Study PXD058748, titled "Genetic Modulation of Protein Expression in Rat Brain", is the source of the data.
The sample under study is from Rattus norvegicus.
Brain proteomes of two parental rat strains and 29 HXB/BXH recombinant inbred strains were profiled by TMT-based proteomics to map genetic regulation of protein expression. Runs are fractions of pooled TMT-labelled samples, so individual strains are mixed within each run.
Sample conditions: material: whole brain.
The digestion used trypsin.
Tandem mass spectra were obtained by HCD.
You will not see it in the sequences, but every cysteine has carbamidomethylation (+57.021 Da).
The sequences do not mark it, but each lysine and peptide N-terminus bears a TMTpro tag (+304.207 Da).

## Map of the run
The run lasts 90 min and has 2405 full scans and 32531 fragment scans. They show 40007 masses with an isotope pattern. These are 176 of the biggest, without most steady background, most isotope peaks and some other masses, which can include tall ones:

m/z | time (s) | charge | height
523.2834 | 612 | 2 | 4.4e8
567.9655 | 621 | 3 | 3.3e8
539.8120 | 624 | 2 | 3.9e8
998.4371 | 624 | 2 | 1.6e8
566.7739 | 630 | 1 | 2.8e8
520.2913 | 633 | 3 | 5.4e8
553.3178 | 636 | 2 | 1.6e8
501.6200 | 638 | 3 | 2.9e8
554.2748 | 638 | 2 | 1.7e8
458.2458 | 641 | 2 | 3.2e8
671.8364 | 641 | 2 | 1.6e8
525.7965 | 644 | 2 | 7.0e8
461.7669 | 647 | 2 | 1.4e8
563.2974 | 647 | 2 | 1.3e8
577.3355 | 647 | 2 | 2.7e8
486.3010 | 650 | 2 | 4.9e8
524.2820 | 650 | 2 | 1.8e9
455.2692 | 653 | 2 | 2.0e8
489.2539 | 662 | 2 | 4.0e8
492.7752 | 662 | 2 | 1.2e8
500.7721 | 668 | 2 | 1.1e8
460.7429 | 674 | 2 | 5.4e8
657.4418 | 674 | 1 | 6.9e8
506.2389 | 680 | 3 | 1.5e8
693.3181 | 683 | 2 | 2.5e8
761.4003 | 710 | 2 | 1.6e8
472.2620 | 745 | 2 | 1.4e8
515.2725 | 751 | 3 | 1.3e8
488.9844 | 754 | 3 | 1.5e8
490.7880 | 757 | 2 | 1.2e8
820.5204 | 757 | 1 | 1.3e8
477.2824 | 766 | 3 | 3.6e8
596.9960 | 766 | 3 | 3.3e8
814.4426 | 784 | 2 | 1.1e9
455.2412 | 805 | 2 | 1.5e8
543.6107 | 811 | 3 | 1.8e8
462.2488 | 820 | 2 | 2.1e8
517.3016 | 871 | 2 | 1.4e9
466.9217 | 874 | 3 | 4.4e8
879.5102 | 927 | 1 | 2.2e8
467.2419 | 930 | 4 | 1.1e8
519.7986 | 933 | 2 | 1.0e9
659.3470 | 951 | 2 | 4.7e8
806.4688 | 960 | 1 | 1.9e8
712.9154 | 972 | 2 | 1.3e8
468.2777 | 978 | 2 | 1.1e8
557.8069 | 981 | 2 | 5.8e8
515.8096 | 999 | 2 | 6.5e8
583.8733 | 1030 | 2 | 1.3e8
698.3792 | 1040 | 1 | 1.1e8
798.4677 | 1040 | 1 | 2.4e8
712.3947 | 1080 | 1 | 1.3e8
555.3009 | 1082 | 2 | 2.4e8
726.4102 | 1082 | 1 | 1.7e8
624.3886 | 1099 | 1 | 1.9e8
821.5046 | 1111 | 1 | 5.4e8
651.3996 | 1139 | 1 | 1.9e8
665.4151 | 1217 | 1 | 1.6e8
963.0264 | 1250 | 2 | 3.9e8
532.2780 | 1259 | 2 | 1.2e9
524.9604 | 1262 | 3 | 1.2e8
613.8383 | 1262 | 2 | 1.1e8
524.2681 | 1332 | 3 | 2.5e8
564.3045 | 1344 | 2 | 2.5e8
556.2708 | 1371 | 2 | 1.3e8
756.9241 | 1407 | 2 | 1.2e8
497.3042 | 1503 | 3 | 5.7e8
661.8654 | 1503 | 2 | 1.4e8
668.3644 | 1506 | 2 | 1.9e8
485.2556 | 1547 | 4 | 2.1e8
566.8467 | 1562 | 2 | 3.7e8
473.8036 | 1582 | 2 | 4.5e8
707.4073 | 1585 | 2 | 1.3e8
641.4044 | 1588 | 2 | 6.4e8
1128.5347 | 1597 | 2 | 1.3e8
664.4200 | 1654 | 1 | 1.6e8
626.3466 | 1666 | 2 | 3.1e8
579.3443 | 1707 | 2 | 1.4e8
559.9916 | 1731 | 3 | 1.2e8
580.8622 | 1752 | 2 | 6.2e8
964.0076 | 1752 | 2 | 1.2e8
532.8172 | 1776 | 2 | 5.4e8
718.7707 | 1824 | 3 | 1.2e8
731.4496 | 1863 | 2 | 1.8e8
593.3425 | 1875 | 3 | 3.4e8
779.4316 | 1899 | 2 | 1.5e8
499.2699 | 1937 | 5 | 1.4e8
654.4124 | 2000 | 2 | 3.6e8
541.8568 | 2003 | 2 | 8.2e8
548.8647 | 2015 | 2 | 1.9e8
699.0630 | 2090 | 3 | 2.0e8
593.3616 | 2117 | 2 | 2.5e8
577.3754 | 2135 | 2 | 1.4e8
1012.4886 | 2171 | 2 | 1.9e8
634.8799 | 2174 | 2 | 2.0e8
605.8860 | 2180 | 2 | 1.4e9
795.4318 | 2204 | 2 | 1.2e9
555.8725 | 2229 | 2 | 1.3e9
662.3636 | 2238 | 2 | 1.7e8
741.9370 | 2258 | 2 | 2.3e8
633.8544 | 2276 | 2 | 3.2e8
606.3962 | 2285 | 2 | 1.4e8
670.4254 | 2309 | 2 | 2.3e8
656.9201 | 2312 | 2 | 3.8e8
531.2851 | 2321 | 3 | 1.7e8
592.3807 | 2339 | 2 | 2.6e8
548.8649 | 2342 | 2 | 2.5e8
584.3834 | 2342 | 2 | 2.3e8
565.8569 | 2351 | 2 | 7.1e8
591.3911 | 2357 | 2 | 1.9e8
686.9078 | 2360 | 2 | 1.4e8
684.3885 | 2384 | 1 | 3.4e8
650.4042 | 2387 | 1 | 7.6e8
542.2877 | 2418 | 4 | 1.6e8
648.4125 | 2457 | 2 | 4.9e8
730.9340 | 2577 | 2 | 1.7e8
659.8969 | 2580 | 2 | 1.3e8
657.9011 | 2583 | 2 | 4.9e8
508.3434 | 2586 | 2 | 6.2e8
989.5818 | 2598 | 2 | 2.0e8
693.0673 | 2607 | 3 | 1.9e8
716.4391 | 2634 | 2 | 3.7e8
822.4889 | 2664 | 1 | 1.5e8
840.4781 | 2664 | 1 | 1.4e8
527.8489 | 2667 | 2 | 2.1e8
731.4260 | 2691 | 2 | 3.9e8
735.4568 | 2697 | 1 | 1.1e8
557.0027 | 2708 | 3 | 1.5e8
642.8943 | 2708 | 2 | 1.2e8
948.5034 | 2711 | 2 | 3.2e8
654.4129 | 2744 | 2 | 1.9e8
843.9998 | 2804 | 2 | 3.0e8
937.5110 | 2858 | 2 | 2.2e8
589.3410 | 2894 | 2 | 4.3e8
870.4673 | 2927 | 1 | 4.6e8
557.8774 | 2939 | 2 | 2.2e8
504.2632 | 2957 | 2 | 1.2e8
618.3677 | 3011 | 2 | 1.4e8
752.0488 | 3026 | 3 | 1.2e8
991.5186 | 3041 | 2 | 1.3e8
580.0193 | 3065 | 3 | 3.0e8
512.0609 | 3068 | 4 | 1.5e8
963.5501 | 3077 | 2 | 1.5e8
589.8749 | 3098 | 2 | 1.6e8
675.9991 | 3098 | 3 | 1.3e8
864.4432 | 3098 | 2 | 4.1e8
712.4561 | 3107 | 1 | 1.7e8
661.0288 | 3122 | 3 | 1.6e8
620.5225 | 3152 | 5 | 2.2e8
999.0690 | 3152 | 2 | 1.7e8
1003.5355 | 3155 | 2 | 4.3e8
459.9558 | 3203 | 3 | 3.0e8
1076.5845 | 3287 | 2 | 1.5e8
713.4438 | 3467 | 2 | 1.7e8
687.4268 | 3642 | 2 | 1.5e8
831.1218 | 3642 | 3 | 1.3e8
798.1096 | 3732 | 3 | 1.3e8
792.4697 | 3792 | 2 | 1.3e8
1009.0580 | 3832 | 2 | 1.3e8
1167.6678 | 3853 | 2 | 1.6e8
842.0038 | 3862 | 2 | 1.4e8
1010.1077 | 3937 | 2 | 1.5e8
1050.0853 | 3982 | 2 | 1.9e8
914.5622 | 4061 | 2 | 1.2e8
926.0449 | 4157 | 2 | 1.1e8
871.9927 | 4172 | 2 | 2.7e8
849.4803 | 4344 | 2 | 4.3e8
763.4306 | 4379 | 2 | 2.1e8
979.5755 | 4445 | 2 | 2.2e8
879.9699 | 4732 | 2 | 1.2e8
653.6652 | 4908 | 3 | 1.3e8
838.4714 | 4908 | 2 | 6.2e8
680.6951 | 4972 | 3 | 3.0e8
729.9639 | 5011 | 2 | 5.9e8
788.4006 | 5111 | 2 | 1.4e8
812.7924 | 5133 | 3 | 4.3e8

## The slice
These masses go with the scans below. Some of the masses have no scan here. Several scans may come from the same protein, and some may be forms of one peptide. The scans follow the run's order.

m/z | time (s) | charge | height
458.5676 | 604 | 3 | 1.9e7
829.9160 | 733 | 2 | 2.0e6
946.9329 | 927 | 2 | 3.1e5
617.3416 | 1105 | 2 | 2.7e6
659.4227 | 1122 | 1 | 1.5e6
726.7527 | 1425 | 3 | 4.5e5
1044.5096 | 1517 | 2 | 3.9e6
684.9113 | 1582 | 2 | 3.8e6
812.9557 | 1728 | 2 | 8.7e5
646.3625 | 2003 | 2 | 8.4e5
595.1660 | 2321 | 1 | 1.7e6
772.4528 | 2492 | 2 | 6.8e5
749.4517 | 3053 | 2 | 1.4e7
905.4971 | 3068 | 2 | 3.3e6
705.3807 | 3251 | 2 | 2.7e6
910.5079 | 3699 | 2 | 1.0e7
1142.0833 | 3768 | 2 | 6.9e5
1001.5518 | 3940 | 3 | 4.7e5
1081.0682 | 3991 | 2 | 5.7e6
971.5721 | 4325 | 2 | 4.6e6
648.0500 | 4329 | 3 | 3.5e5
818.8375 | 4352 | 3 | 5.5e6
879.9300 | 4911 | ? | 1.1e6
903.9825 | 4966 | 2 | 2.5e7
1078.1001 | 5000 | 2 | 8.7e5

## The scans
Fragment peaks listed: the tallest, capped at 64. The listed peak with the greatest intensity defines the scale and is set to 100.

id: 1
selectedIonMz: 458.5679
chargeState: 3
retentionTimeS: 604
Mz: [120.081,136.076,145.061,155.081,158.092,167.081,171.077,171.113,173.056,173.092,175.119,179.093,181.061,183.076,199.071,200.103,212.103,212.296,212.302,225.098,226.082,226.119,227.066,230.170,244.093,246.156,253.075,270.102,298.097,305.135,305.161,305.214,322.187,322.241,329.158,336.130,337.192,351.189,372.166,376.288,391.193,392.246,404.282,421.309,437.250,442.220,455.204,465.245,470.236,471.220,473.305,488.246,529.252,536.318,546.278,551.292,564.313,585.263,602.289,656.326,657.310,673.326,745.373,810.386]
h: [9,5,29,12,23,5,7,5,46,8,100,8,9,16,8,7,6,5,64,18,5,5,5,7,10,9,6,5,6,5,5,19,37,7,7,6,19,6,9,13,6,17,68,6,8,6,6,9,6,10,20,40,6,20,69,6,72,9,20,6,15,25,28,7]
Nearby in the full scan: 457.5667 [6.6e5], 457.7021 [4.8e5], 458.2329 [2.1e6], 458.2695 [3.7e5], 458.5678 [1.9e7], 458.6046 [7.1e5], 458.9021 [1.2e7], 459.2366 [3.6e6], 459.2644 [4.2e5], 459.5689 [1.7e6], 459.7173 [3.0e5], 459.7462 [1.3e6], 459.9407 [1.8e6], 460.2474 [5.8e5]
Peptide: VCHANPSER
ID confidence: near certain, 99%
Lower-ranked matches: none
Peaks accounted for:
* 175.119 = y1
* 564.313 = b2
* 404.282 = b1
* 488.246 = y4
* 673.326 = y6
* 158.092 = y1-NH3
* 602.289 = y5
* 536.318 = a2
* 305.214 = intact tag
* 376.288 = a1
* 471.220 = y4-NH3
* 585.263 = y5-NH3
* 810.386 = y7
* 470.236 = y4-H2O
* 351.189 = b3(2+)
* 391.193 = y3

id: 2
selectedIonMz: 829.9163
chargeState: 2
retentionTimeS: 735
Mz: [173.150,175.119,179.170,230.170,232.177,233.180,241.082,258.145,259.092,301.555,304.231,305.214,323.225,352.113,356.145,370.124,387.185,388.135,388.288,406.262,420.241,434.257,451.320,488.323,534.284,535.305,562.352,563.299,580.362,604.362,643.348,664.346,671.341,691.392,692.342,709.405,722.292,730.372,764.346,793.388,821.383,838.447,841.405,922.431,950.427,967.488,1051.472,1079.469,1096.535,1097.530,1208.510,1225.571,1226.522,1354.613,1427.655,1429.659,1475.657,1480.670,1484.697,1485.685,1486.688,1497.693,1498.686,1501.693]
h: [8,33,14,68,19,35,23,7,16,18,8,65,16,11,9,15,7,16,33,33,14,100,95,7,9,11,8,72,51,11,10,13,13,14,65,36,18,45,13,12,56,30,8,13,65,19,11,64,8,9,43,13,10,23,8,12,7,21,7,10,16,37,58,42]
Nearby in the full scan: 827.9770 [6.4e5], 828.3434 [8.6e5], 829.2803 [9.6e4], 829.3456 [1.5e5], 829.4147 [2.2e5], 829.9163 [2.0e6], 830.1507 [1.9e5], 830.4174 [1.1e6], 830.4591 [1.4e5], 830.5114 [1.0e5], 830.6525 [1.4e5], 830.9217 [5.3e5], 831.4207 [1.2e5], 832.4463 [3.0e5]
Peptide: EEEEEEEK
ID confidence: near certain, 99%
Lower-ranked matches: none
Peaks accounted for:
* 434.257 = b1
* 451.320 = y1
* 563.299 = b2
* 305.214 = intact tag
* 692.342 = b3
* 950.427 = b5
* 1079.469 = b6
* 821.383 = b4
* 580.362 = y2
* 1208.510 = b7
* 709.405 = y3
* 406.262 = a1
* 838.447 = y4
* 241.082 = internal-EE-H2O
* 967.488 = y5
* 259.092 = internal-EE
* 388.135 = internal-EEE
* 370.124 = internal-EEE-H2O
* 691.392 = y3-H2O
* 1225.571 = y7
* 664.346 = a3
* 922.431 = a5
* 793.388 = a4
* 535.305 = a2
* 1051.472 = a6
* 1097.530 = y6 13C
* 1096.535 = y6
* 562.352 = y2-H2O

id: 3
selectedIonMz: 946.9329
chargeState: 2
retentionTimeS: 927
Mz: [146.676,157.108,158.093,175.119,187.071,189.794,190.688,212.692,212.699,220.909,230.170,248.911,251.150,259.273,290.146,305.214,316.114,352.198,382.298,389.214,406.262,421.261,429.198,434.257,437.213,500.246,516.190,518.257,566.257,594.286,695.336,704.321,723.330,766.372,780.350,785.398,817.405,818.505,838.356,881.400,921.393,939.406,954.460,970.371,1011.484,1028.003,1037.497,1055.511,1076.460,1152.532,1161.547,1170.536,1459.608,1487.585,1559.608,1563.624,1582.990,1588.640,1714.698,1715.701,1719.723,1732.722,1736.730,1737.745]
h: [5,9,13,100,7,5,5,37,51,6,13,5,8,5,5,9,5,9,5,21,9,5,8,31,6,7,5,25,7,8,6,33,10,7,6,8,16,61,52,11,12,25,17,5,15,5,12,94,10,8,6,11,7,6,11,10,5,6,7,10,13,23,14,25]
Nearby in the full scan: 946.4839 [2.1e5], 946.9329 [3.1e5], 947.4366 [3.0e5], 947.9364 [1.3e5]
Peptide: ECEDTHLGEEVDR
ID confidence: near certain, 99%
Lower-ranked matches: none
Peaks accounted for:
* 175.119 = y1
* 1055.511 = y9
* 838.356 = b4
* 704.321 = y6
* 434.257 = b1
* 939.406 = b5
* 518.257 = y4
* 389.214 = y3
* 954.460 = y8
* 817.405 = y7
* 158.093 = y1-NH3
* 921.393 = b5-H2O
* 1037.497 = y9-H2O
* 1170.536 = y10
* 723.330 = b3
* 1076.460 = b6
* 406.262 = a1
* 352.198 = internal-THL
* 305.214 = intact tag
* 157.108 = y1-H2O
* 429.198 = internal-LGEE
* 594.286 = b2
* 251.150 = internal-HL
* 1152.532 = y10-H2O
* 187.071 = internal-GE
* 1459.608 = y12
* 500.246 = y4-H2O
* 437.213 = internal-HLGE
* 695.336 = a3
* 290.146 = y2
* 316.114 = internal-GEE

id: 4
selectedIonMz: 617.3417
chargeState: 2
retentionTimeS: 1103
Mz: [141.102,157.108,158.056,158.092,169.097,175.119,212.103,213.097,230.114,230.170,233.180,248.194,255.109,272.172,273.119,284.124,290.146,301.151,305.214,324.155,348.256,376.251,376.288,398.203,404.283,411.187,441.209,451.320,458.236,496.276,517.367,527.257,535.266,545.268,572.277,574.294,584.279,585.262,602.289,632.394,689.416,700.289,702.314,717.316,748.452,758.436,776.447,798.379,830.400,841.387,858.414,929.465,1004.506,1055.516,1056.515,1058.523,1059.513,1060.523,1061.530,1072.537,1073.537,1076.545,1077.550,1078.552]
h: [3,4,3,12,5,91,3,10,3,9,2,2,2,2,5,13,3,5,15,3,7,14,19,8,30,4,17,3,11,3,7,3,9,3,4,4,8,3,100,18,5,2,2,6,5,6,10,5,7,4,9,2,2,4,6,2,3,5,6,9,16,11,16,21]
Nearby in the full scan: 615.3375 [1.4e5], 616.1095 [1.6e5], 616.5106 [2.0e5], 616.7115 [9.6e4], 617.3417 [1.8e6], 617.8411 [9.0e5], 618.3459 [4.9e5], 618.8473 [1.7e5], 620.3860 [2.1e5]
Peptide: VIDGSPADR
ID confidence: near certain, 99%
Lower-ranked matches: none
Peaks accounted for:
* 602.289 = y6
* 175.119 = y1
* 404.283 = b1
* 376.288 = a1
* 632.394 = b3
* 441.209 = y4-NH3
* 305.214 = intact tag
* 284.124 = internal-PAD
* 158.092 = y1-NH3
* 458.236 = y4
* 776.447 = b5
* 584.279 = y6-H2O
* 517.367 = b2
* 830.400 = y8
* 758.436 = b5-H2O
* 717.316 = y7
* 689.416 = b4
* 273.119 = y2-NH3
* 169.097 = internal-PA
* 748.452 = a5
* 157.108 = y1-H2O
* 545.268 = y5
* 290.146 = y2
* 527.257 = y5-H2O
* 141.102 = internal-PA-CO
* 585.262 = y6-NH3
* 700.289 = y7-NH3

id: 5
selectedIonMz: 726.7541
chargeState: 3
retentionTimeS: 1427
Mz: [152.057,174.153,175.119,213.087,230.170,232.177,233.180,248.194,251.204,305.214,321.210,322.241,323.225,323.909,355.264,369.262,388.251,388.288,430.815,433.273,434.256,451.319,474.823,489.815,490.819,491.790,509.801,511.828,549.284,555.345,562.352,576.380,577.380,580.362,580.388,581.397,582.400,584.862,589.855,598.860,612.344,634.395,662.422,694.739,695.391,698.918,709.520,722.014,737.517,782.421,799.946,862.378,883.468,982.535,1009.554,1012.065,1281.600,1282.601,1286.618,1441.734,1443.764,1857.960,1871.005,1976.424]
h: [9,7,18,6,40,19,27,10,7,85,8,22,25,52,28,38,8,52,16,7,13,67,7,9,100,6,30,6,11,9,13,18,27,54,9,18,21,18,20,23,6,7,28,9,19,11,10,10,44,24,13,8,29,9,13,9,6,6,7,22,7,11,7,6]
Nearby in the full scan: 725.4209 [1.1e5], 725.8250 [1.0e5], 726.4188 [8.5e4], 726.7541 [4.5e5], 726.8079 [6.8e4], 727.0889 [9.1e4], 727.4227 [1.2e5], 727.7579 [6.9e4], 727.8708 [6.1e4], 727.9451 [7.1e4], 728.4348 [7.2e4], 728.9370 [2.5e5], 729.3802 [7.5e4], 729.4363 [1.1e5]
Peptide: KPSTSSVTSDEK
ID confidence: near certain, 99%
Lower-ranked matches: none
Peaks accounted for:
* 305.214 = intact tag
* 451.319 = y1
* 580.362 = y2
* 737.517 = b1
* 369.262 = b1(2+)
* 883.468 = y5
* 782.421 = y4
* 598.860 = b6(2+)
* 1441.734 = y11
* 589.855 = b6-H2O(2+)
* 695.391 = y3
* 799.946 = b10(2+)
* 562.352 = y2-H2O
* 698.918 = b8(2+)
* 709.520 = a1
* 555.345 = b5(2+)
* 982.535 = y6
* 511.828 = b4(2+)

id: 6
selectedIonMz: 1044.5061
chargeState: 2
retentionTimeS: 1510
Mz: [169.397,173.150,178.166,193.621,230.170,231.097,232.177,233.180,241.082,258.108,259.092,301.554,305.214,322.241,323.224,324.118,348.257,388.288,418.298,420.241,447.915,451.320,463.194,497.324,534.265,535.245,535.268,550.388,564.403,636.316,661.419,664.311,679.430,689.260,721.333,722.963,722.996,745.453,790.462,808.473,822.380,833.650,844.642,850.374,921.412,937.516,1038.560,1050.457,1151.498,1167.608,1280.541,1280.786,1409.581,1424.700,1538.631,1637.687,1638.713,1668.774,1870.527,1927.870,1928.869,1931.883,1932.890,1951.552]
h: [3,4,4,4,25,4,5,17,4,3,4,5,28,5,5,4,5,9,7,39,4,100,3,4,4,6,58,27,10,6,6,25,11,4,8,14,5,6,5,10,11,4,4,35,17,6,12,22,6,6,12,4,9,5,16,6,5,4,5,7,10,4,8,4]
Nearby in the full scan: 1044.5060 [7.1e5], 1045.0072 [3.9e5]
Peptide: DDEGEAETEEEVK
ID confidence: near certain, 99%
Lower-ranked matches: none
Peaks accounted for:
* 451.320 = y1
* 535.268 = b2
* 420.241 = b1
* 850.374 = b5
* 305.214 = intact tag
* 550.388 = y2
* 664.311 = b3
* 1050.457 = b7
* 921.412 = b6
* 1538.631 = b11
* 1280.541 = b9
* 1038.560 = y6
* 822.380 = a5
* 679.430 = y3
* 808.473 = y4
* 1409.581 = b10
* 721.333 = b4
* 937.516 = y5
* 636.316 = a3
* 661.419 = y3-H2O
* 1167.608 = y7
* 1637.687 = b12
* 1151.498 = b8
* 1424.700 = y10
* 790.462 = y4-H2O
* 259.092 = internal-EE
* 1668.774 = y12
* 231.097 = internal-ET
* 241.082 = internal-EE-H2O
* 258.108 = internal-GEA

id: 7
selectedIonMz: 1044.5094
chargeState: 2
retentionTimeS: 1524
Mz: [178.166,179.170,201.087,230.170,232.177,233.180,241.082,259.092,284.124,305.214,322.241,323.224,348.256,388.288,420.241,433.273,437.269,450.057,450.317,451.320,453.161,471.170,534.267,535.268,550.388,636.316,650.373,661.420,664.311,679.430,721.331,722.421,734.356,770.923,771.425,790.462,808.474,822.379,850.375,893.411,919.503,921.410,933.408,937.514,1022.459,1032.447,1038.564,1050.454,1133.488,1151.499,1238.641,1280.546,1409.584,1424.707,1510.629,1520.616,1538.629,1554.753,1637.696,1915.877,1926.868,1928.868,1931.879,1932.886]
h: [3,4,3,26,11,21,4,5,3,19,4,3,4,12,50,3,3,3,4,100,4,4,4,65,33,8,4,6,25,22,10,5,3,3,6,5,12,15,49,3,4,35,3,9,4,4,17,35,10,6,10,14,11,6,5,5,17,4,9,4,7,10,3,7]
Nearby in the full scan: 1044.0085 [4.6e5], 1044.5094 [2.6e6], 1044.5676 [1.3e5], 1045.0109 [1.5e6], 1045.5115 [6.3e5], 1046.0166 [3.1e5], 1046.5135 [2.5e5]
Same precursor as scan 6 and at about the same time. Recurring here: scan 6's b12, y1, y2, y3, y4, y5, y6 and y10.
Peptide: DDEGEAETEEEVK
ID confidence: near certain, 99%
Lower-ranked matches: none
Peaks accounted for:
* 451.320 = y1
* 535.268 = b2
* 420.241 = b1
* 850.375 = b5
* 1050.454 = b7
* 921.410 = b6
* 550.388 = y2
* 664.311 = b3
* 679.430 = y3
* 305.214 = intact tag
* 1538.629 = b11
* 1038.564 = y6
* 822.379 = a5
* 1280.546 = b9
* 808.474 = y4
* 1409.584 = b10
* 721.331 = b4
* 1238.641 = y8
* 1133.488 = b8-H2O
* 937.514 = y5
* 1637.696 = b12
* 636.316 = a3
* 661.420 = y3-H2O
* 1151.499 = b8
* 1424.707 = y10
* 259.092 = internal-EE
* 1510.629 = a11
* 1520.616 = b11-H2O
* 790.462 = y4-H2O
* 241.082 = internal-EE-H2O
* 1022.459 = a7
* 919.503 = y5-H2O
* 1032.447 = b7-H2O
* 201.087 = internal-EA
* 893.411 = a6

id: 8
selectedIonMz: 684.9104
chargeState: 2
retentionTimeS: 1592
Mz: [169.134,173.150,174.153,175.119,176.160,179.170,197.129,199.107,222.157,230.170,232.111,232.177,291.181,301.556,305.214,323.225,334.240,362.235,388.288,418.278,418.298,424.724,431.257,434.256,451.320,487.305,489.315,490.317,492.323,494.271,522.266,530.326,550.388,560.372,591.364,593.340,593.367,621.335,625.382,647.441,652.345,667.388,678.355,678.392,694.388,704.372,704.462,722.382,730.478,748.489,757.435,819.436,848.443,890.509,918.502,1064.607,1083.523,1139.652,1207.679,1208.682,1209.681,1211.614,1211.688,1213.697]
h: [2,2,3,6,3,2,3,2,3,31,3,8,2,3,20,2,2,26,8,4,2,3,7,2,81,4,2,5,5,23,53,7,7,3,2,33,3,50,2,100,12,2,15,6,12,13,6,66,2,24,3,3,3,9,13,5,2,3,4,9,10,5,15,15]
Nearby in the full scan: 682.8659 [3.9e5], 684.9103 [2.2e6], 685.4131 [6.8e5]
Peptide: GCVTPVK
ID confidence: near certain, 99%
Lower-ranked matches: none
Peaks accounted for:
* 647.441 = y3
* 451.320 = y1
* 722.382 = b4
* 522.266 = b2
* 621.335 = b3
* 593.340 = a3
* 362.235 = b1
* 748.489 = y4
* 494.271 = a2
* 305.214 = intact tag
* 704.372 = b4-H2O
* 918.502 = b6
* 694.388 = a4
* 890.509 = a6
* 550.388 = y2
* 819.436 = b5
* 197.129 = internal-PV
* 169.134 = internal-PV-CO
* 199.107 = internal-TP
* 334.240 = a1
* 730.478 = y4-H2O

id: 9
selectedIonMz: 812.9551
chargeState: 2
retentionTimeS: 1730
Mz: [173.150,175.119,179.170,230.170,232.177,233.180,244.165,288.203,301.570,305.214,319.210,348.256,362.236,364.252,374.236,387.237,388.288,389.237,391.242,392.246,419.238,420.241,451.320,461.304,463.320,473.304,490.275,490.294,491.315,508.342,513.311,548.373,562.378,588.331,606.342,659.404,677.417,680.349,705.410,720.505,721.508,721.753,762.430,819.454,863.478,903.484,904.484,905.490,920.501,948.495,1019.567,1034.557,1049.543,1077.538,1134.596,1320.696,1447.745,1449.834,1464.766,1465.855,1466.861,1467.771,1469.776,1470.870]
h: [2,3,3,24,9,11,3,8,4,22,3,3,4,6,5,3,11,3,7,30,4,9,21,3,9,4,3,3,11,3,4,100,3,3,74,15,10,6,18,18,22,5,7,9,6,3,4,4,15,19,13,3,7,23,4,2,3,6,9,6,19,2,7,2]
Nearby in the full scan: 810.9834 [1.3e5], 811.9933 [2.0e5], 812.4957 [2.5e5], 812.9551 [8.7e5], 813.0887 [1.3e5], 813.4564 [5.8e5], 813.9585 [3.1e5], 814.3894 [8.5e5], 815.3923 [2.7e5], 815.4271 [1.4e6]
Peptide: SVDVGGEEPK
ID confidence: near certain, 99%
Lower-ranked matches: none
Peaks accounted for:
* 548.373 = y2
* 606.342 = b3
* 392.246 = b1
* 1077.538 = b8
* 305.214 = intact tag
* 451.320 = y1
* 948.495 = b7
* 705.410 = b4
* 920.501 = y6
* 659.404 = y3-H2O
* 1019.567 = y7
* 491.315 = b2
* 677.417 = y3
* 819.454 = b6
* 463.320 = a2
* 1049.543 = a8
* 762.430 = b5
* 863.478 = y5
* 364.252 = a1
* 473.304 = b2-H2O
* 1134.596 = y8
* 588.331 = b3-H2O

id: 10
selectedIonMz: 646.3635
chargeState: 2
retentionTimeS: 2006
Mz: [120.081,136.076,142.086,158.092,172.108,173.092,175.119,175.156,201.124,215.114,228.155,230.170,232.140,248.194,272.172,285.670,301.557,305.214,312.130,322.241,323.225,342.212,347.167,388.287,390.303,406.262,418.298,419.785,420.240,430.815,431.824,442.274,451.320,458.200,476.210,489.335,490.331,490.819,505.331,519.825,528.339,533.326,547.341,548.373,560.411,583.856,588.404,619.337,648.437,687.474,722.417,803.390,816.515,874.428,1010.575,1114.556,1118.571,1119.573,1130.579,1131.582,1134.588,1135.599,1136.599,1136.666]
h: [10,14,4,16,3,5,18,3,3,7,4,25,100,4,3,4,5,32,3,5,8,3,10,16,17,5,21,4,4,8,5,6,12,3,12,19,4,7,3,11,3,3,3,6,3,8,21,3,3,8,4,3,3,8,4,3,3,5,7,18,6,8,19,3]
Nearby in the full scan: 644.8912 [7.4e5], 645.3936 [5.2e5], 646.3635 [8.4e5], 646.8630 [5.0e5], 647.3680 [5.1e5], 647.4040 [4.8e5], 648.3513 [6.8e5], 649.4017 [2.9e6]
Peptide: IAVVEEDGR
ID confidence: near certain, 99%
Lower-ranked matches: none
Peaks accounted for:
* 232.140 = y2
* 305.214 = intact tag
* 588.404 = b3
* 418.298 = b1
* 489.335 = b2
* 175.119 = y1
* 390.303 = a1
* 158.092 = y1-NH3
* 476.210 = y4
* 347.167 = y3
* 874.428 = y8
* 687.474 = b4
* 215.114 = y2-NH3
* 816.515 = b5
* 560.411 = a3
* 803.390 = y7
* 458.200 = y4-H2O

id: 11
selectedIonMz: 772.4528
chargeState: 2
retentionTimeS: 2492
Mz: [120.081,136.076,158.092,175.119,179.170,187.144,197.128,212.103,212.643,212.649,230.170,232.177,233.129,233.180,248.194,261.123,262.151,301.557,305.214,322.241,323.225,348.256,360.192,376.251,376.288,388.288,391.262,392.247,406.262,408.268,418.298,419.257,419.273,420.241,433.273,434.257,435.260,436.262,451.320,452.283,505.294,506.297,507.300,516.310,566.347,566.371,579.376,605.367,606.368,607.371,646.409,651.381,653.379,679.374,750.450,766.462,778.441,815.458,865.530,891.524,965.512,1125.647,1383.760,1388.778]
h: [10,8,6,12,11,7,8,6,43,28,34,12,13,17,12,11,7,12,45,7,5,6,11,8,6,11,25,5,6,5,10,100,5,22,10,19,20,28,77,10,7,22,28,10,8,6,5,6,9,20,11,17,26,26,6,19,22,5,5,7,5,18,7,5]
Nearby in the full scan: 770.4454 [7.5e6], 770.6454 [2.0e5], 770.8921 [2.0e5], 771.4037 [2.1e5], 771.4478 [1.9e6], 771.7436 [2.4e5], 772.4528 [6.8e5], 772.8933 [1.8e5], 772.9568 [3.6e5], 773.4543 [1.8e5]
Peptide: NPYVLSDK
ID confidence: near certain, 99%
Lower-ranked matches: none
Peaks accounted for:
* 419.257 = b1
* 451.320 = y1
* 305.214 = intact tag
* 653.379 = y3
* 679.374 = b3
* 391.262 = a1
* 778.441 = b4
* 766.462 = y4
* 1125.647 = y7
* 651.381 = a3
* 233.129 = internal-PY-CO
* 261.123 = internal-PY
* 360.192 = internal-PYV
* 516.310 = b2
* 433.273 = y5(2+)
* 566.347 = y2
* 136.076 = immonium Y
* 891.524 = b5
* 750.450 = a4
* 865.530 = y5

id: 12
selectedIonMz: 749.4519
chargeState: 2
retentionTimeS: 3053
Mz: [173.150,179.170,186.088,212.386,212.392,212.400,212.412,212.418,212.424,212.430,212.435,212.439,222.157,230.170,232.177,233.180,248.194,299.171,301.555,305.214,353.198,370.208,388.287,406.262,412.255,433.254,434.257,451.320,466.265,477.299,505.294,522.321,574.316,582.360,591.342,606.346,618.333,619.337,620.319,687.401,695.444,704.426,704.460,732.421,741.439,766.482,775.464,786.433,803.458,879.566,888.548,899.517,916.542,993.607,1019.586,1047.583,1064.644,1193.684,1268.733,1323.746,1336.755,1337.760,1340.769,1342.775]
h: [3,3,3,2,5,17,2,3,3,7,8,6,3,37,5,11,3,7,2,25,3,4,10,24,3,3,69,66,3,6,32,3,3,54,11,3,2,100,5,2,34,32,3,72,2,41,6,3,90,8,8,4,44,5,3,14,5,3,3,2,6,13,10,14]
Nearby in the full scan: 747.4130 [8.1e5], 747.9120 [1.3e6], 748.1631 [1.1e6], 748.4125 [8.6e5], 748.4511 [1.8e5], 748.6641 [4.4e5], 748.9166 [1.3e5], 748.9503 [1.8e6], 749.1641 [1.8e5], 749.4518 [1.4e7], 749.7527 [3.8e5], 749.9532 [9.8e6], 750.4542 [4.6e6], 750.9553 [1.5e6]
Peptide: EANIALMK
ID confidence: near certain, 99%
Lower-ranked matches: none
Peaks accounted for:
* 619.337 = b3
* 803.458 = b5
* 732.421 = b4
* 434.257 = b1
* 451.320 = y1
* 582.360 = y2
* 916.542 = b6
* 766.482 = y4
* 695.444 = y3
* 505.294 = b2
* 704.426 = a4
* 305.214 = intact tag
* 406.262 = a1
* 1047.583 = b7
* 591.342 = a3
* 879.566 = y5
* 888.548 = a6
* 299.171 = internal-ANI
* 477.299 = a2
* 775.464 = a5
* 1064.644 = y7
* 993.607 = y6
* 899.517 = b6-NH3
* 370.208 = internal-ANIA
* 786.433 = b5-NH3
* 186.088 = internal-AN
* 412.255 = internal-NIAL
* 1019.586 = a7

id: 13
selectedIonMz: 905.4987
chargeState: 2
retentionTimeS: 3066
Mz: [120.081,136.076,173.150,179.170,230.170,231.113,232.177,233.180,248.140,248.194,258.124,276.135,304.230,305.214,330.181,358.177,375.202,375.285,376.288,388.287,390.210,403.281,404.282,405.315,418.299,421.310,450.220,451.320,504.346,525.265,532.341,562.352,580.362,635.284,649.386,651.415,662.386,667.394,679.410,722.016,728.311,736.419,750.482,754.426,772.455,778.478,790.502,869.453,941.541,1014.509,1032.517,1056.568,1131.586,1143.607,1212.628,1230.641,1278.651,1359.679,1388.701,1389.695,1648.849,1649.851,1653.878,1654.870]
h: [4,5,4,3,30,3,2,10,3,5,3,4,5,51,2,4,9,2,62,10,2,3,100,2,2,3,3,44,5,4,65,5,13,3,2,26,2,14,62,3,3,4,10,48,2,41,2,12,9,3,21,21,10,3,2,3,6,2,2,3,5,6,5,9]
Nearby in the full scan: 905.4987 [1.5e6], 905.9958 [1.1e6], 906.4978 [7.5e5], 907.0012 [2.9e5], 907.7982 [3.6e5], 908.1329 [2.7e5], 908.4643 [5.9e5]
Peptide: VQFVYDSSEK
ID confidence: near certain, 99%
Lower-ranked matches: none
Peaks accounted for:
* 404.282 = b1
* 532.341 = b2
* 376.288 = a1
* 679.410 = b3
* 305.214 = intact tag
* 754.426 = y4
* 451.320 = y1
* 778.478 = b4
* 651.415 = a3
* 1032.517 = y6
* 1056.568 = b6
* 667.394 = y3
* 580.362 = y2
* 869.453 = y5
* 750.482 = a4
* 1131.586 = y7
* 941.541 = b5
* 375.202 = internal-QFV
* 1278.651 = y8
* 504.346 = a2
* 136.076 = immonium Y
* 562.352 = y2-H2O
* 276.135 = internal-QF
* 120.081 = immonium F
* 736.419 = y4-H2O
* 1143.607 = b7
* 248.140 = internal-QF-CO
* 1389.695 = y9-NH3
* 1014.509 = y6-H2O
* 1230.641 = b8
* 1359.679 = b9
* 1212.628 = b8-H2O
* 662.386 = b3-NH3
* 649.386 = y3-H2O
* 1388.701 = y9-H2O

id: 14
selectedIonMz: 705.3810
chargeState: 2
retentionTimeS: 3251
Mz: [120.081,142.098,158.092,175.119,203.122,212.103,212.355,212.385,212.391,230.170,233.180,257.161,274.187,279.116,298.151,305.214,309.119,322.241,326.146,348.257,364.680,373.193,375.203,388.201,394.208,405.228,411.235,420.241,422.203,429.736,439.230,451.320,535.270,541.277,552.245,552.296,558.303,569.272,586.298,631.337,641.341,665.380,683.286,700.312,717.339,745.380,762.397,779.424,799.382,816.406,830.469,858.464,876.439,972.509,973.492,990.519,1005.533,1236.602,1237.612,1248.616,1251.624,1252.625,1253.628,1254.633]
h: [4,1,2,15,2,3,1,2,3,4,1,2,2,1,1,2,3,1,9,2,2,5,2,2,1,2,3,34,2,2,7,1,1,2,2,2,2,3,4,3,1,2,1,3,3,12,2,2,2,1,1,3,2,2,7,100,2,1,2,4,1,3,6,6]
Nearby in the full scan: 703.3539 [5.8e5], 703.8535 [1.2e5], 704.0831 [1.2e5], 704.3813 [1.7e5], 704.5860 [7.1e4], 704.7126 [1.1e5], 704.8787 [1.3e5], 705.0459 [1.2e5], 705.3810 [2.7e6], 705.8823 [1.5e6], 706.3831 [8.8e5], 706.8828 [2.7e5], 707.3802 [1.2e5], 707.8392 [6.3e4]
Peptide: DPNNLFMVR
ID confidence: near certain, 99%
Lower-ranked matches: none
Peaks accounted for:
* 990.519 = y8
* 420.241 = b1
* 175.119 = y1
* 745.380 = b4
* 326.146 = internal-PNN
* 973.492 = y8-NH3
* 439.230 = internal-PNNL
* 586.298 = internal-PNNLF
* 120.081 = immonium F
* 858.464 = b5
* 212.103 = internal-PN
* 631.337 = b3
* 717.339 = internal-PNNLFM
* 257.161 = y2-NH3
* 552.296 = y4
* 762.397 = y6-NH3
* 405.228 = y3
* 158.092 = y1-NH3
* 305.214 = intact tag
* 665.380 = y5
* 1005.533 = b6
* 876.439 = y7-NH3
* 779.424 = y6
* 388.201 = y3-NH3
* 274.187 = y2
* 375.203 = internal-NLF
* 535.270 = y4-NH3
* 830.469 = a5
* 279.116 = internal-FM

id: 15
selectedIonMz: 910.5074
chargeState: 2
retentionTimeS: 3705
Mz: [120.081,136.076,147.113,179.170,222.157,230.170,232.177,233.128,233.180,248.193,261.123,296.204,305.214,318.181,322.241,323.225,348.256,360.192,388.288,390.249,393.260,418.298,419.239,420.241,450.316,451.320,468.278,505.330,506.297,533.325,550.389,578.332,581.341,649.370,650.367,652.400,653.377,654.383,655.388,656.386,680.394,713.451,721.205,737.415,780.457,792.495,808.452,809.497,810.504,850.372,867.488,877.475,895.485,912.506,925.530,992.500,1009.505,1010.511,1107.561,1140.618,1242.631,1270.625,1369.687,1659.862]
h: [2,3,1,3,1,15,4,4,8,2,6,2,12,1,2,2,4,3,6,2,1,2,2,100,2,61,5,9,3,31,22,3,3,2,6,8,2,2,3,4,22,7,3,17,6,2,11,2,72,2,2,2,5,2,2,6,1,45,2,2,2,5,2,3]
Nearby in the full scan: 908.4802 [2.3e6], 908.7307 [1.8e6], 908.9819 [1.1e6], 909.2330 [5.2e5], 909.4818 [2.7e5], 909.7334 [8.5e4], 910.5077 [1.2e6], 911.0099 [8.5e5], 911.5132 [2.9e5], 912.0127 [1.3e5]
Peptide: DIFGASDPYVK
ID confidence: near certain, 99%
Lower-ranked matches: none
Peaks accounted for:
* 420.241 = b1
* 810.504 = y4
* 451.320 = y1
* 1010.511 = b7
* 533.325 = b2
* 550.389 = y2
* 680.394 = b3
* 737.415 = b4
* 305.214 = intact tag
* 808.452 = b5
* 505.330 = a2
* 652.400 = a3
* 713.451 = y3
* 261.123 = internal-PY
* 780.457 = a5
* 992.500 = b7-H2O
* 1270.625 = b9
* 895.485 = b6
* 233.128 = internal-PY-CO
* 360.192 = internal-PYV
* 136.076 = immonium Y
* 1242.631 = a9
* 792.495 = y4-H2O
* 1369.687 = b10
* 120.081 = immonium F
* 1140.618 = y8
* 925.530 = y5
* 877.475 = b6-H2O
* 867.488 = a6
* 1107.561 = b8
* 318.181 = internal-IFG

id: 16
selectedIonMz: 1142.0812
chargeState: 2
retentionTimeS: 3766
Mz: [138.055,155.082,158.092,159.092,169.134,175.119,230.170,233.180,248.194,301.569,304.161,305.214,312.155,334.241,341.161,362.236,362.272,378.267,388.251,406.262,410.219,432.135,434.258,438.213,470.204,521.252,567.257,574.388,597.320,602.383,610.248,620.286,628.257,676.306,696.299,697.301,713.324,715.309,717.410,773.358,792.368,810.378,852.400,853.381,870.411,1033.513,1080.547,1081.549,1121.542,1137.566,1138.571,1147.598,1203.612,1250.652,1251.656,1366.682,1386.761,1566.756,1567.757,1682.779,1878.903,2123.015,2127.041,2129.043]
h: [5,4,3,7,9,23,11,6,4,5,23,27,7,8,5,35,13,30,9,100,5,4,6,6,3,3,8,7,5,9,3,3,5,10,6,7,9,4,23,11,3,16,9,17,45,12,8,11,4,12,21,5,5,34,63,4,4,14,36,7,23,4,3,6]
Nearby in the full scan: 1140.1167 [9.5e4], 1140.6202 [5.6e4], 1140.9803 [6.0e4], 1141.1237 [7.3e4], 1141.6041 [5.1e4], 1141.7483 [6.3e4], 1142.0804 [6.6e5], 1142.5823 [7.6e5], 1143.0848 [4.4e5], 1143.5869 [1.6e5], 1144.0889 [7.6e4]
Peptide: TPVDSNDLGPLPPGWEER
ID confidence: near certain, 99%
Lower-ranked matches: none
Peaks accounted for:
* 406.262 = b1
* 870.411 = y7
* 1250.652 = y11
* 378.267 = a1
* 305.214 = intact tag
* 717.410 = b4
* 304.161 = y2
* 175.119 = y1
* 853.381 = y7-NH3
* 1566.756 = y14
* 1137.566 = y10
* 1033.513 = b7
* 773.358 = y6
* 676.306 = y5
* 602.383 = b3
* 852.400 = y7-H2O
* 1080.547 = y9
* 567.257 = internal-PPGWE
* 159.092 = immonium W
* 574.388 = a3
* 312.155 = internal-PVD
* 438.213 = internal-PPGW
* 696.299 = internal-PPGWEE
* 341.161 = internal-PGW
* 1203.612 = b9
* 628.257 = internal-PVDSND
* 432.135 = internal-DSND
* 155.082 = internal-GP
* 470.204 = internal-PGWE
* 158.092 = y1-NH3

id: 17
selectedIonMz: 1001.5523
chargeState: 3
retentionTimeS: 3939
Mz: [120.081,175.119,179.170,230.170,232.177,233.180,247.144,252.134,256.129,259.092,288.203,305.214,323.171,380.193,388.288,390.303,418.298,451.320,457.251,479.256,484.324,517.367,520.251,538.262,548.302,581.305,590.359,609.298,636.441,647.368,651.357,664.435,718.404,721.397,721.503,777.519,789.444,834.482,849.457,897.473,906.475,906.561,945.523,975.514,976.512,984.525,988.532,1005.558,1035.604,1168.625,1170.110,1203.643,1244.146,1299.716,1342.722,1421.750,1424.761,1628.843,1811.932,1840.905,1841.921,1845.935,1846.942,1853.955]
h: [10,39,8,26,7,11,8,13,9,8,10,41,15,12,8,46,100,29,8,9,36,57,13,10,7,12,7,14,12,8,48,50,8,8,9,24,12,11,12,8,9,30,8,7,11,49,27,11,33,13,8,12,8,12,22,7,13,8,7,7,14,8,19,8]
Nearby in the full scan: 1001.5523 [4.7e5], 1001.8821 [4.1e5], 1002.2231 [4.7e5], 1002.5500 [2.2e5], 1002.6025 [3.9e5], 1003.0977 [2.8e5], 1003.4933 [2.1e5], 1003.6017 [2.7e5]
Peptide: LVFIEEPPGAGSAAPSAVPTRPPGPQR
ID confidence: very likely, 90%
Lower-ranked matches: none
Peaks accounted for:
* 418.298 = b1
* 517.367 = b2
* 664.435 = b3
* 984.525 = y21(2+)
* 651.357 = y6
* 390.303 = a1
* 305.214 = intact tag
* 175.119 = y1
* 1035.604 = b6
* 906.561 = b5
* 988.532 = y9-NH3
* 777.519 = b4
* 1342.722 = y13-NH3
* 323.171 = internal-PPGA
* 252.134 = internal-PPG
* 380.193 = internal-PGPQ
* 636.441 = a3
* 1005.558 = y9
* 120.081 = immonium F
* 256.129 = internal-APS
* 259.092 = internal-EE
* 457.251 = y4
* 247.144 = internal-VF
* 1853.955 = y20-NH3
* 1628.843 = y17-NH3
* 1170.110 = y24(2+)
* 975.514 = y21-H2O(2+)

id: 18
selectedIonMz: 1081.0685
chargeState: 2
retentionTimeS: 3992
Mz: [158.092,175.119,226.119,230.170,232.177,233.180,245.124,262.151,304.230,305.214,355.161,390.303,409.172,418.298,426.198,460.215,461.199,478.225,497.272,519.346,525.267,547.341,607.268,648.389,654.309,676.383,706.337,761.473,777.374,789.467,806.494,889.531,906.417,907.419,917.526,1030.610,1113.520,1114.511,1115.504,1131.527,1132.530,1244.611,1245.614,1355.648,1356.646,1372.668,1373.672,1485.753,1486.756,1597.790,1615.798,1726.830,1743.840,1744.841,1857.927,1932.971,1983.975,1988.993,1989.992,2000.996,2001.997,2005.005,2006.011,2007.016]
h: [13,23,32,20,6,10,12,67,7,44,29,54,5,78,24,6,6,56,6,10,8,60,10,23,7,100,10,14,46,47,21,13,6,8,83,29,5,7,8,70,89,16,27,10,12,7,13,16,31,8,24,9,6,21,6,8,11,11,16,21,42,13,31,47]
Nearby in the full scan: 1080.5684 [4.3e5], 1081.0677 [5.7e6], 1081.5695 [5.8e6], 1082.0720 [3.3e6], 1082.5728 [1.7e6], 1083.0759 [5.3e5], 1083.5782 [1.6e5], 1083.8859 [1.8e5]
Peptide: LEELQLPQEAVESESR
ID confidence: near certain, 99%
Lower-ranked matches: none
Peaks accounted for:
* 676.383 = b3
* 1132.530 = y10 13C
* 917.526 = b5
* 418.298 = b1
* 1131.527 = y10
* 262.151 = y2
* 547.341 = b2
* 478.225 = y4
* 390.303 = a1
* 789.467 = b4
* 777.374 = y7
* 305.214 = intact tag
* 226.119 = internal-PQ
* 355.161 = internal-PQE
* 1030.610 = b6
* 426.198 = internal-PQEA
* 175.119 = y1
* 648.389 = a3
* 1485.753 = y13
* 1244.611 = y11
* 761.473 = a4
* 158.092 = y1-NH3
* 889.531 = a5
* 1356.646 = y12-NH3 13C
* 245.124 = y2-NH3
* 1355.648 = y12-NH3
* 607.268 = y5
* 706.337 = y6
* 519.346 = a2
* 525.267 = internal-PQEAV
* 1372.668 = y12
* 654.309 = internal-PQEAVE
* 906.417 = y8
* 1743.840 = y15
* 460.215 = y4-H2O
* 461.199 = y4-NH3
* 1113.520 = y10-H2O

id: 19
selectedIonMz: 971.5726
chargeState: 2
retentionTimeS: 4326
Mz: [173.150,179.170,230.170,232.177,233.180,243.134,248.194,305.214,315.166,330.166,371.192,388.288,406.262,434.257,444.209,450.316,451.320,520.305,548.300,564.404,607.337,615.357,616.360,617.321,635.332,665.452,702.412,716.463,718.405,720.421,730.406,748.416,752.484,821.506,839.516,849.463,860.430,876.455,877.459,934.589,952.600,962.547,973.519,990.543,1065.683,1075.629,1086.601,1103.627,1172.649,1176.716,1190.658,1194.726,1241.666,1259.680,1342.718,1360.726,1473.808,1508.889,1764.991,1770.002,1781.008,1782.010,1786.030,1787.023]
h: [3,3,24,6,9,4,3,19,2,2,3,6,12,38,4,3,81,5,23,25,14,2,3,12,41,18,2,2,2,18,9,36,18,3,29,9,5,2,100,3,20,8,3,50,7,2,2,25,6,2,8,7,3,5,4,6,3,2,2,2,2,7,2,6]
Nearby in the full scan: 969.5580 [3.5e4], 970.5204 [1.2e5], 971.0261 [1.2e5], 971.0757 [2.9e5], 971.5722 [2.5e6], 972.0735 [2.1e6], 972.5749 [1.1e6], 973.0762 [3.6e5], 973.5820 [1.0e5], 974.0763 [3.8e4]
Peptide: ENSIEILSSTIK
ID confidence: near certain, 99%
Lower-ranked matches: none
Peaks accounted for:
* 877.459 = b5
* 451.320 = y1
* 990.543 = b6
* 635.332 = b3
* 434.257 = b1
* 748.416 = b4
* 839.516 = y5
* 564.404 = y2
* 1103.627 = b7
* 548.300 = b2
* 952.600 = y6
* 305.214 = intact tag
* 720.421 = a4
* 752.484 = y4
* 665.452 = y3
* 607.337 = a3
* 406.262 = a1
* 617.321 = b3-H2O
* 849.463 = a5
* 730.406 = b4-H2O
* 1190.658 = b8
* 962.547 = a6
* 1065.683 = y7
* 1194.726 = y8
* 1360.726 = b10-H2O
* 1172.649 = b8-H2O
* 860.430 = b5-NH3
* 520.305 = a2
* 1259.680 = b9-H2O
* 243.134 = internal-IE
* 444.209 = internal-NSIE
* 821.506 = y5-H2O
* 1473.808 = b11-H2O
* 973.519 = b6-NH3
* 934.589 = y6-H2O
* 1176.716 = y8-H2O
* 1075.629 = a7
* 1508.889 = y11
* 315.166 = internal-NSI
* 1086.601 = b7-NH3
* 330.166 = internal-SIE

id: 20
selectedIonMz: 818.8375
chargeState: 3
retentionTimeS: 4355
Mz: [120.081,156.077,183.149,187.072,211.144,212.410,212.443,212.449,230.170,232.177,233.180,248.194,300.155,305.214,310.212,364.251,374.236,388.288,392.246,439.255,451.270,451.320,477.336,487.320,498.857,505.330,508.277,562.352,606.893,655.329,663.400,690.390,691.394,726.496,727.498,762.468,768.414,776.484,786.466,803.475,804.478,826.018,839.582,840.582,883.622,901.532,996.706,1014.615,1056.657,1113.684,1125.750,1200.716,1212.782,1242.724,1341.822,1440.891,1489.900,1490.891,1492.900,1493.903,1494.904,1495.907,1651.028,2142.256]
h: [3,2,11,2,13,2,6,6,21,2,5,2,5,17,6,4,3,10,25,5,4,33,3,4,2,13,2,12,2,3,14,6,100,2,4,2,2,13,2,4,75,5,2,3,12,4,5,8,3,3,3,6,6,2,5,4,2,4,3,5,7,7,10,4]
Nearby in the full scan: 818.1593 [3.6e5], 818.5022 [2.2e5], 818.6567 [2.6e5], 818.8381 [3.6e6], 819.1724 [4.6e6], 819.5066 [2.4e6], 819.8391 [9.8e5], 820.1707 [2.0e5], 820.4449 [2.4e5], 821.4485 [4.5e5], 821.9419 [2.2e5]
Peptide: SLGEIPIVESEIKK
ID confidence: near certain, 99%
Lower-ranked matches: none
Peaks accounted for:
* 691.394 = b4
* 804.478 = b5
* 451.320 = y1
* 392.246 = b1
* 305.214 = intact tag
* 663.400 = a4
* 776.484 = a5
* 505.330 = b2
* 211.144 = internal-IP
* 562.352 = b3
* 883.622 = y2
* 183.149 = internal-IP-CO
* 1651.028 = y9
* 1014.615 = b7
* 310.212 = internal-PIV
* 1212.782 = y5
* 300.155 = internal-LGE
* 996.706 = y3
* 439.255 = internal-PIVE
* 826.018 = y9(2+)
* 1341.822 = y6
* 487.320 = b2-H2O
* 901.532 = b6
* 364.251 = a1
* 1440.891 = y7
* 1113.684 = b8
* 655.329 = internal-PIVESE
* 477.336 = a2
* 1125.750 = y4
* 498.857 = y3(2+)
* 606.893 = y5(2+)
* 786.466 = b5-H2O
* 1242.724 = b9
* 762.468 = internal-SEIK
* 187.072 = internal-GE

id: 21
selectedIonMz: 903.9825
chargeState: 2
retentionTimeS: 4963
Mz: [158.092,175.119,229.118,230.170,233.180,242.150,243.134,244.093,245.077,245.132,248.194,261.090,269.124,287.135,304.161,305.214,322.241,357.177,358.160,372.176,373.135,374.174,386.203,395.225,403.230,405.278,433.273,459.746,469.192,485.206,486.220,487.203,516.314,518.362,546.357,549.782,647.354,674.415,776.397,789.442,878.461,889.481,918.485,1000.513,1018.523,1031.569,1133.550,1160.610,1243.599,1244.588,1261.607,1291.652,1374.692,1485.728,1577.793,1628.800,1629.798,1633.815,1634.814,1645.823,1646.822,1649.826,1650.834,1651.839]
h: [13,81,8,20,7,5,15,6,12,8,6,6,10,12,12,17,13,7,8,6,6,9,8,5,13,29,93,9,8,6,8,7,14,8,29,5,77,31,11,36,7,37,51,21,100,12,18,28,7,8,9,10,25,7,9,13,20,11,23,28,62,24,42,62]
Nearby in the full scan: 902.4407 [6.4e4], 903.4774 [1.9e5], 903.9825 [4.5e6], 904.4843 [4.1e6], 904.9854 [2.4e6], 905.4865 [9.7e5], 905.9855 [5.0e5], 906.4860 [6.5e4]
Peptide: QLQDELEMLVER
ID confidence: near certain, 99%
Lower-ranked matches: none
Peaks accounted for:
* 1018.523 = y8
* 433.273 = b1
* 175.119 = y1
* 647.354 = y5
* 918.485 = b5
* 889.481 = y7
* 789.442 = b4
* 674.415 = b3
* 405.278 = a1
* 546.357 = b2
* 1160.610 = b7
* 1374.692 = y11
* 1000.513 = y8-H2O
* 1133.550 = y9
* 305.214 = intact tag
* 243.134 = internal-EL
* 516.314 = y4
* 158.092 = y1-NH3
* 403.230 = y3
* 1031.569 = b6
* 304.161 = y2
* 287.135 = y2-NH3
* 245.077 = internal-DE
* 776.397 = y6
* 1291.652 = b8
* 374.174 = internal-LEM
* 1261.607 = y10
* 518.362 = a2
* 486.220 = internal-LQDE
* 229.118 = internal-VE
* 245.132 = internal-ML
* 386.203 = y3-NH3
* 1244.588 = y10-NH3
* 358.160 = internal-DEL
* 357.177 = internal-LQD
* 1243.599 = y10-H2O
* 487.203 = internal-DELE
* 373.135 = internal-QDE
* 372.176 = internal-ELE
* 261.090 = internal-EM
* 244.093 = internal-QD
* 242.150 = internal-LQ

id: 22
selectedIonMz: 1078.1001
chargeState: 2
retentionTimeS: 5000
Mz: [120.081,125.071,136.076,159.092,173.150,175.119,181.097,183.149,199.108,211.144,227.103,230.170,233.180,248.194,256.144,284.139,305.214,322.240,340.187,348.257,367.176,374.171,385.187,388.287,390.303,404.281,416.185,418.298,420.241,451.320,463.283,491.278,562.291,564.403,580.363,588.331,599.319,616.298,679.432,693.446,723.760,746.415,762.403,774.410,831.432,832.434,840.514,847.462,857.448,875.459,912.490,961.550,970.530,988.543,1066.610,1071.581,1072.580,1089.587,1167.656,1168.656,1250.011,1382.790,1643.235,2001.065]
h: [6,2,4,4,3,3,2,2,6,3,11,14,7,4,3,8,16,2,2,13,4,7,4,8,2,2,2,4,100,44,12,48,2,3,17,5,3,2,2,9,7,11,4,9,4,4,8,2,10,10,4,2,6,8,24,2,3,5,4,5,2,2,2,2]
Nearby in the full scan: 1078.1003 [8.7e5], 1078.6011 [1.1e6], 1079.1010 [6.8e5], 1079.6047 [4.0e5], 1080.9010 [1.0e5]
Peptide: DAPWTLTPEFLEK
ID confidence: near certain, 99%
Lower-ranked matches: none
Peaks accounted for:
* 420.241 = b1
* 491.278 = b2
* 451.320 = y1
* 1066.610 = y6
* 580.363 = y2
* 305.214 = intact tag
* 463.283 = a2
* 227.103 = internal-PE
* 746.415 = a4
* 875.459 = b5
* 857.448 = b5-H2O
* 693.446 = y3
* 774.410 = b4
* 988.543 = b6
* 840.514 = y4
* 284.139 = internal-PW
* 374.171 = internal-PEF
* 199.108 = internal-TP
* 120.081 = immonium F
* 970.530 = b6-H2O
* 1089.587 = b7
* 1168.656 = y7 13C
* 588.331 = b3
* 1167.656 = y7
* 385.187 = internal-PWT
* 367.176 = internal-PWT-H2O
* 159.092 = immonium W
* 256.144 = internal-PW-CO
* 599.319 = internal-PWTLT
* 616.298 = internal-PEFLE
* 1071.581 = b7-H2O
* 847.462 = a5
* 181.097 = internal-TP-H2O

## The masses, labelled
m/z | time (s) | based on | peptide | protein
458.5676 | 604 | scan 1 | VCHANPSER | Copb1
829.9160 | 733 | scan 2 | EEEEEEEK | Cald1 (or a close relative)
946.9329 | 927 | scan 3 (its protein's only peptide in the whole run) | ECEDTHLGEEVDR | Nrdc (rests on one peptide)
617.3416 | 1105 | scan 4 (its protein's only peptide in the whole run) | VIDGSPADR | Magi3 (rests on one peptide)
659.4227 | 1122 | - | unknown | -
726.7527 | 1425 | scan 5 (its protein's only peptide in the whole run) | KPSTSSVTSDEK | Gab2 (rests on one peptide)
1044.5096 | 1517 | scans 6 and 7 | DDEGEAETEEEVK | Hmgn5
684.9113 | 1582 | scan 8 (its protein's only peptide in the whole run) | GCVTPVK | Ctsl (rests on one peptide)
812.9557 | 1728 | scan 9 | SVDVGGEEPK | Nasp
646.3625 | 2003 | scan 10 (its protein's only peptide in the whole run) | IAVVEEDGR | Ppfia2 (rests on one peptide)
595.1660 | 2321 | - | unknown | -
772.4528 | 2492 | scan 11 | NPYVLSDK | Lnpep
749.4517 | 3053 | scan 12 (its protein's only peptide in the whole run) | EANIALMK | Gsta6 (rests on one peptide)
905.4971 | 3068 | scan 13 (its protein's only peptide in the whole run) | VQFVYDSSEK | Lamp5 (rests on one peptide)
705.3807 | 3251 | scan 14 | DPNNLFMVR | Psmd2
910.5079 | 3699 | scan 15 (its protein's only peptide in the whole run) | DIFGASDPYVK | Nedd4l (rests on one peptide)
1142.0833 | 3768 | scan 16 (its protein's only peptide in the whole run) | TPVDSNDLGPLPPGWEER | Nedd4 (rests on one peptide)
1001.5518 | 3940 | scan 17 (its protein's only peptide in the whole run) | LVFIEEPPGAGSAAPSAVPTRPPGPQR | Cnnm1 (rests on one peptide)
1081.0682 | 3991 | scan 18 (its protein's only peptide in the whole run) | LEELQLPQEAVESESR | Bcan (rests on one peptide)
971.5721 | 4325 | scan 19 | ENSIEILSSTIK | Czib
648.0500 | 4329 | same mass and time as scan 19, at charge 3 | ENSIEILSSTIK | Czib
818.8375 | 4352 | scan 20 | SLGEIPIVESEIKK | Copb1
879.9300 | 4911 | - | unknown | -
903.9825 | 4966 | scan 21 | QLQDELEMLVER | Psmd2
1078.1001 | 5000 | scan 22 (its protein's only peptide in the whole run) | DAPWTLTPEFLEK | Pcyt1b (rests on one peptide)

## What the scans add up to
- Scans 1 and 20: 2 peptides of Coatomer subunit beta (Copb1, P23514). These scans cover residues 234-242 and 482-495 of its 953 residues.
- Scans 14 and 21: 2 peptides of 26S proteasome non-ATPase regulatory subunit 2 (Psmd2, Q4FZT9). These scans cover residues 51-62 and 755-763 of its 908 residues.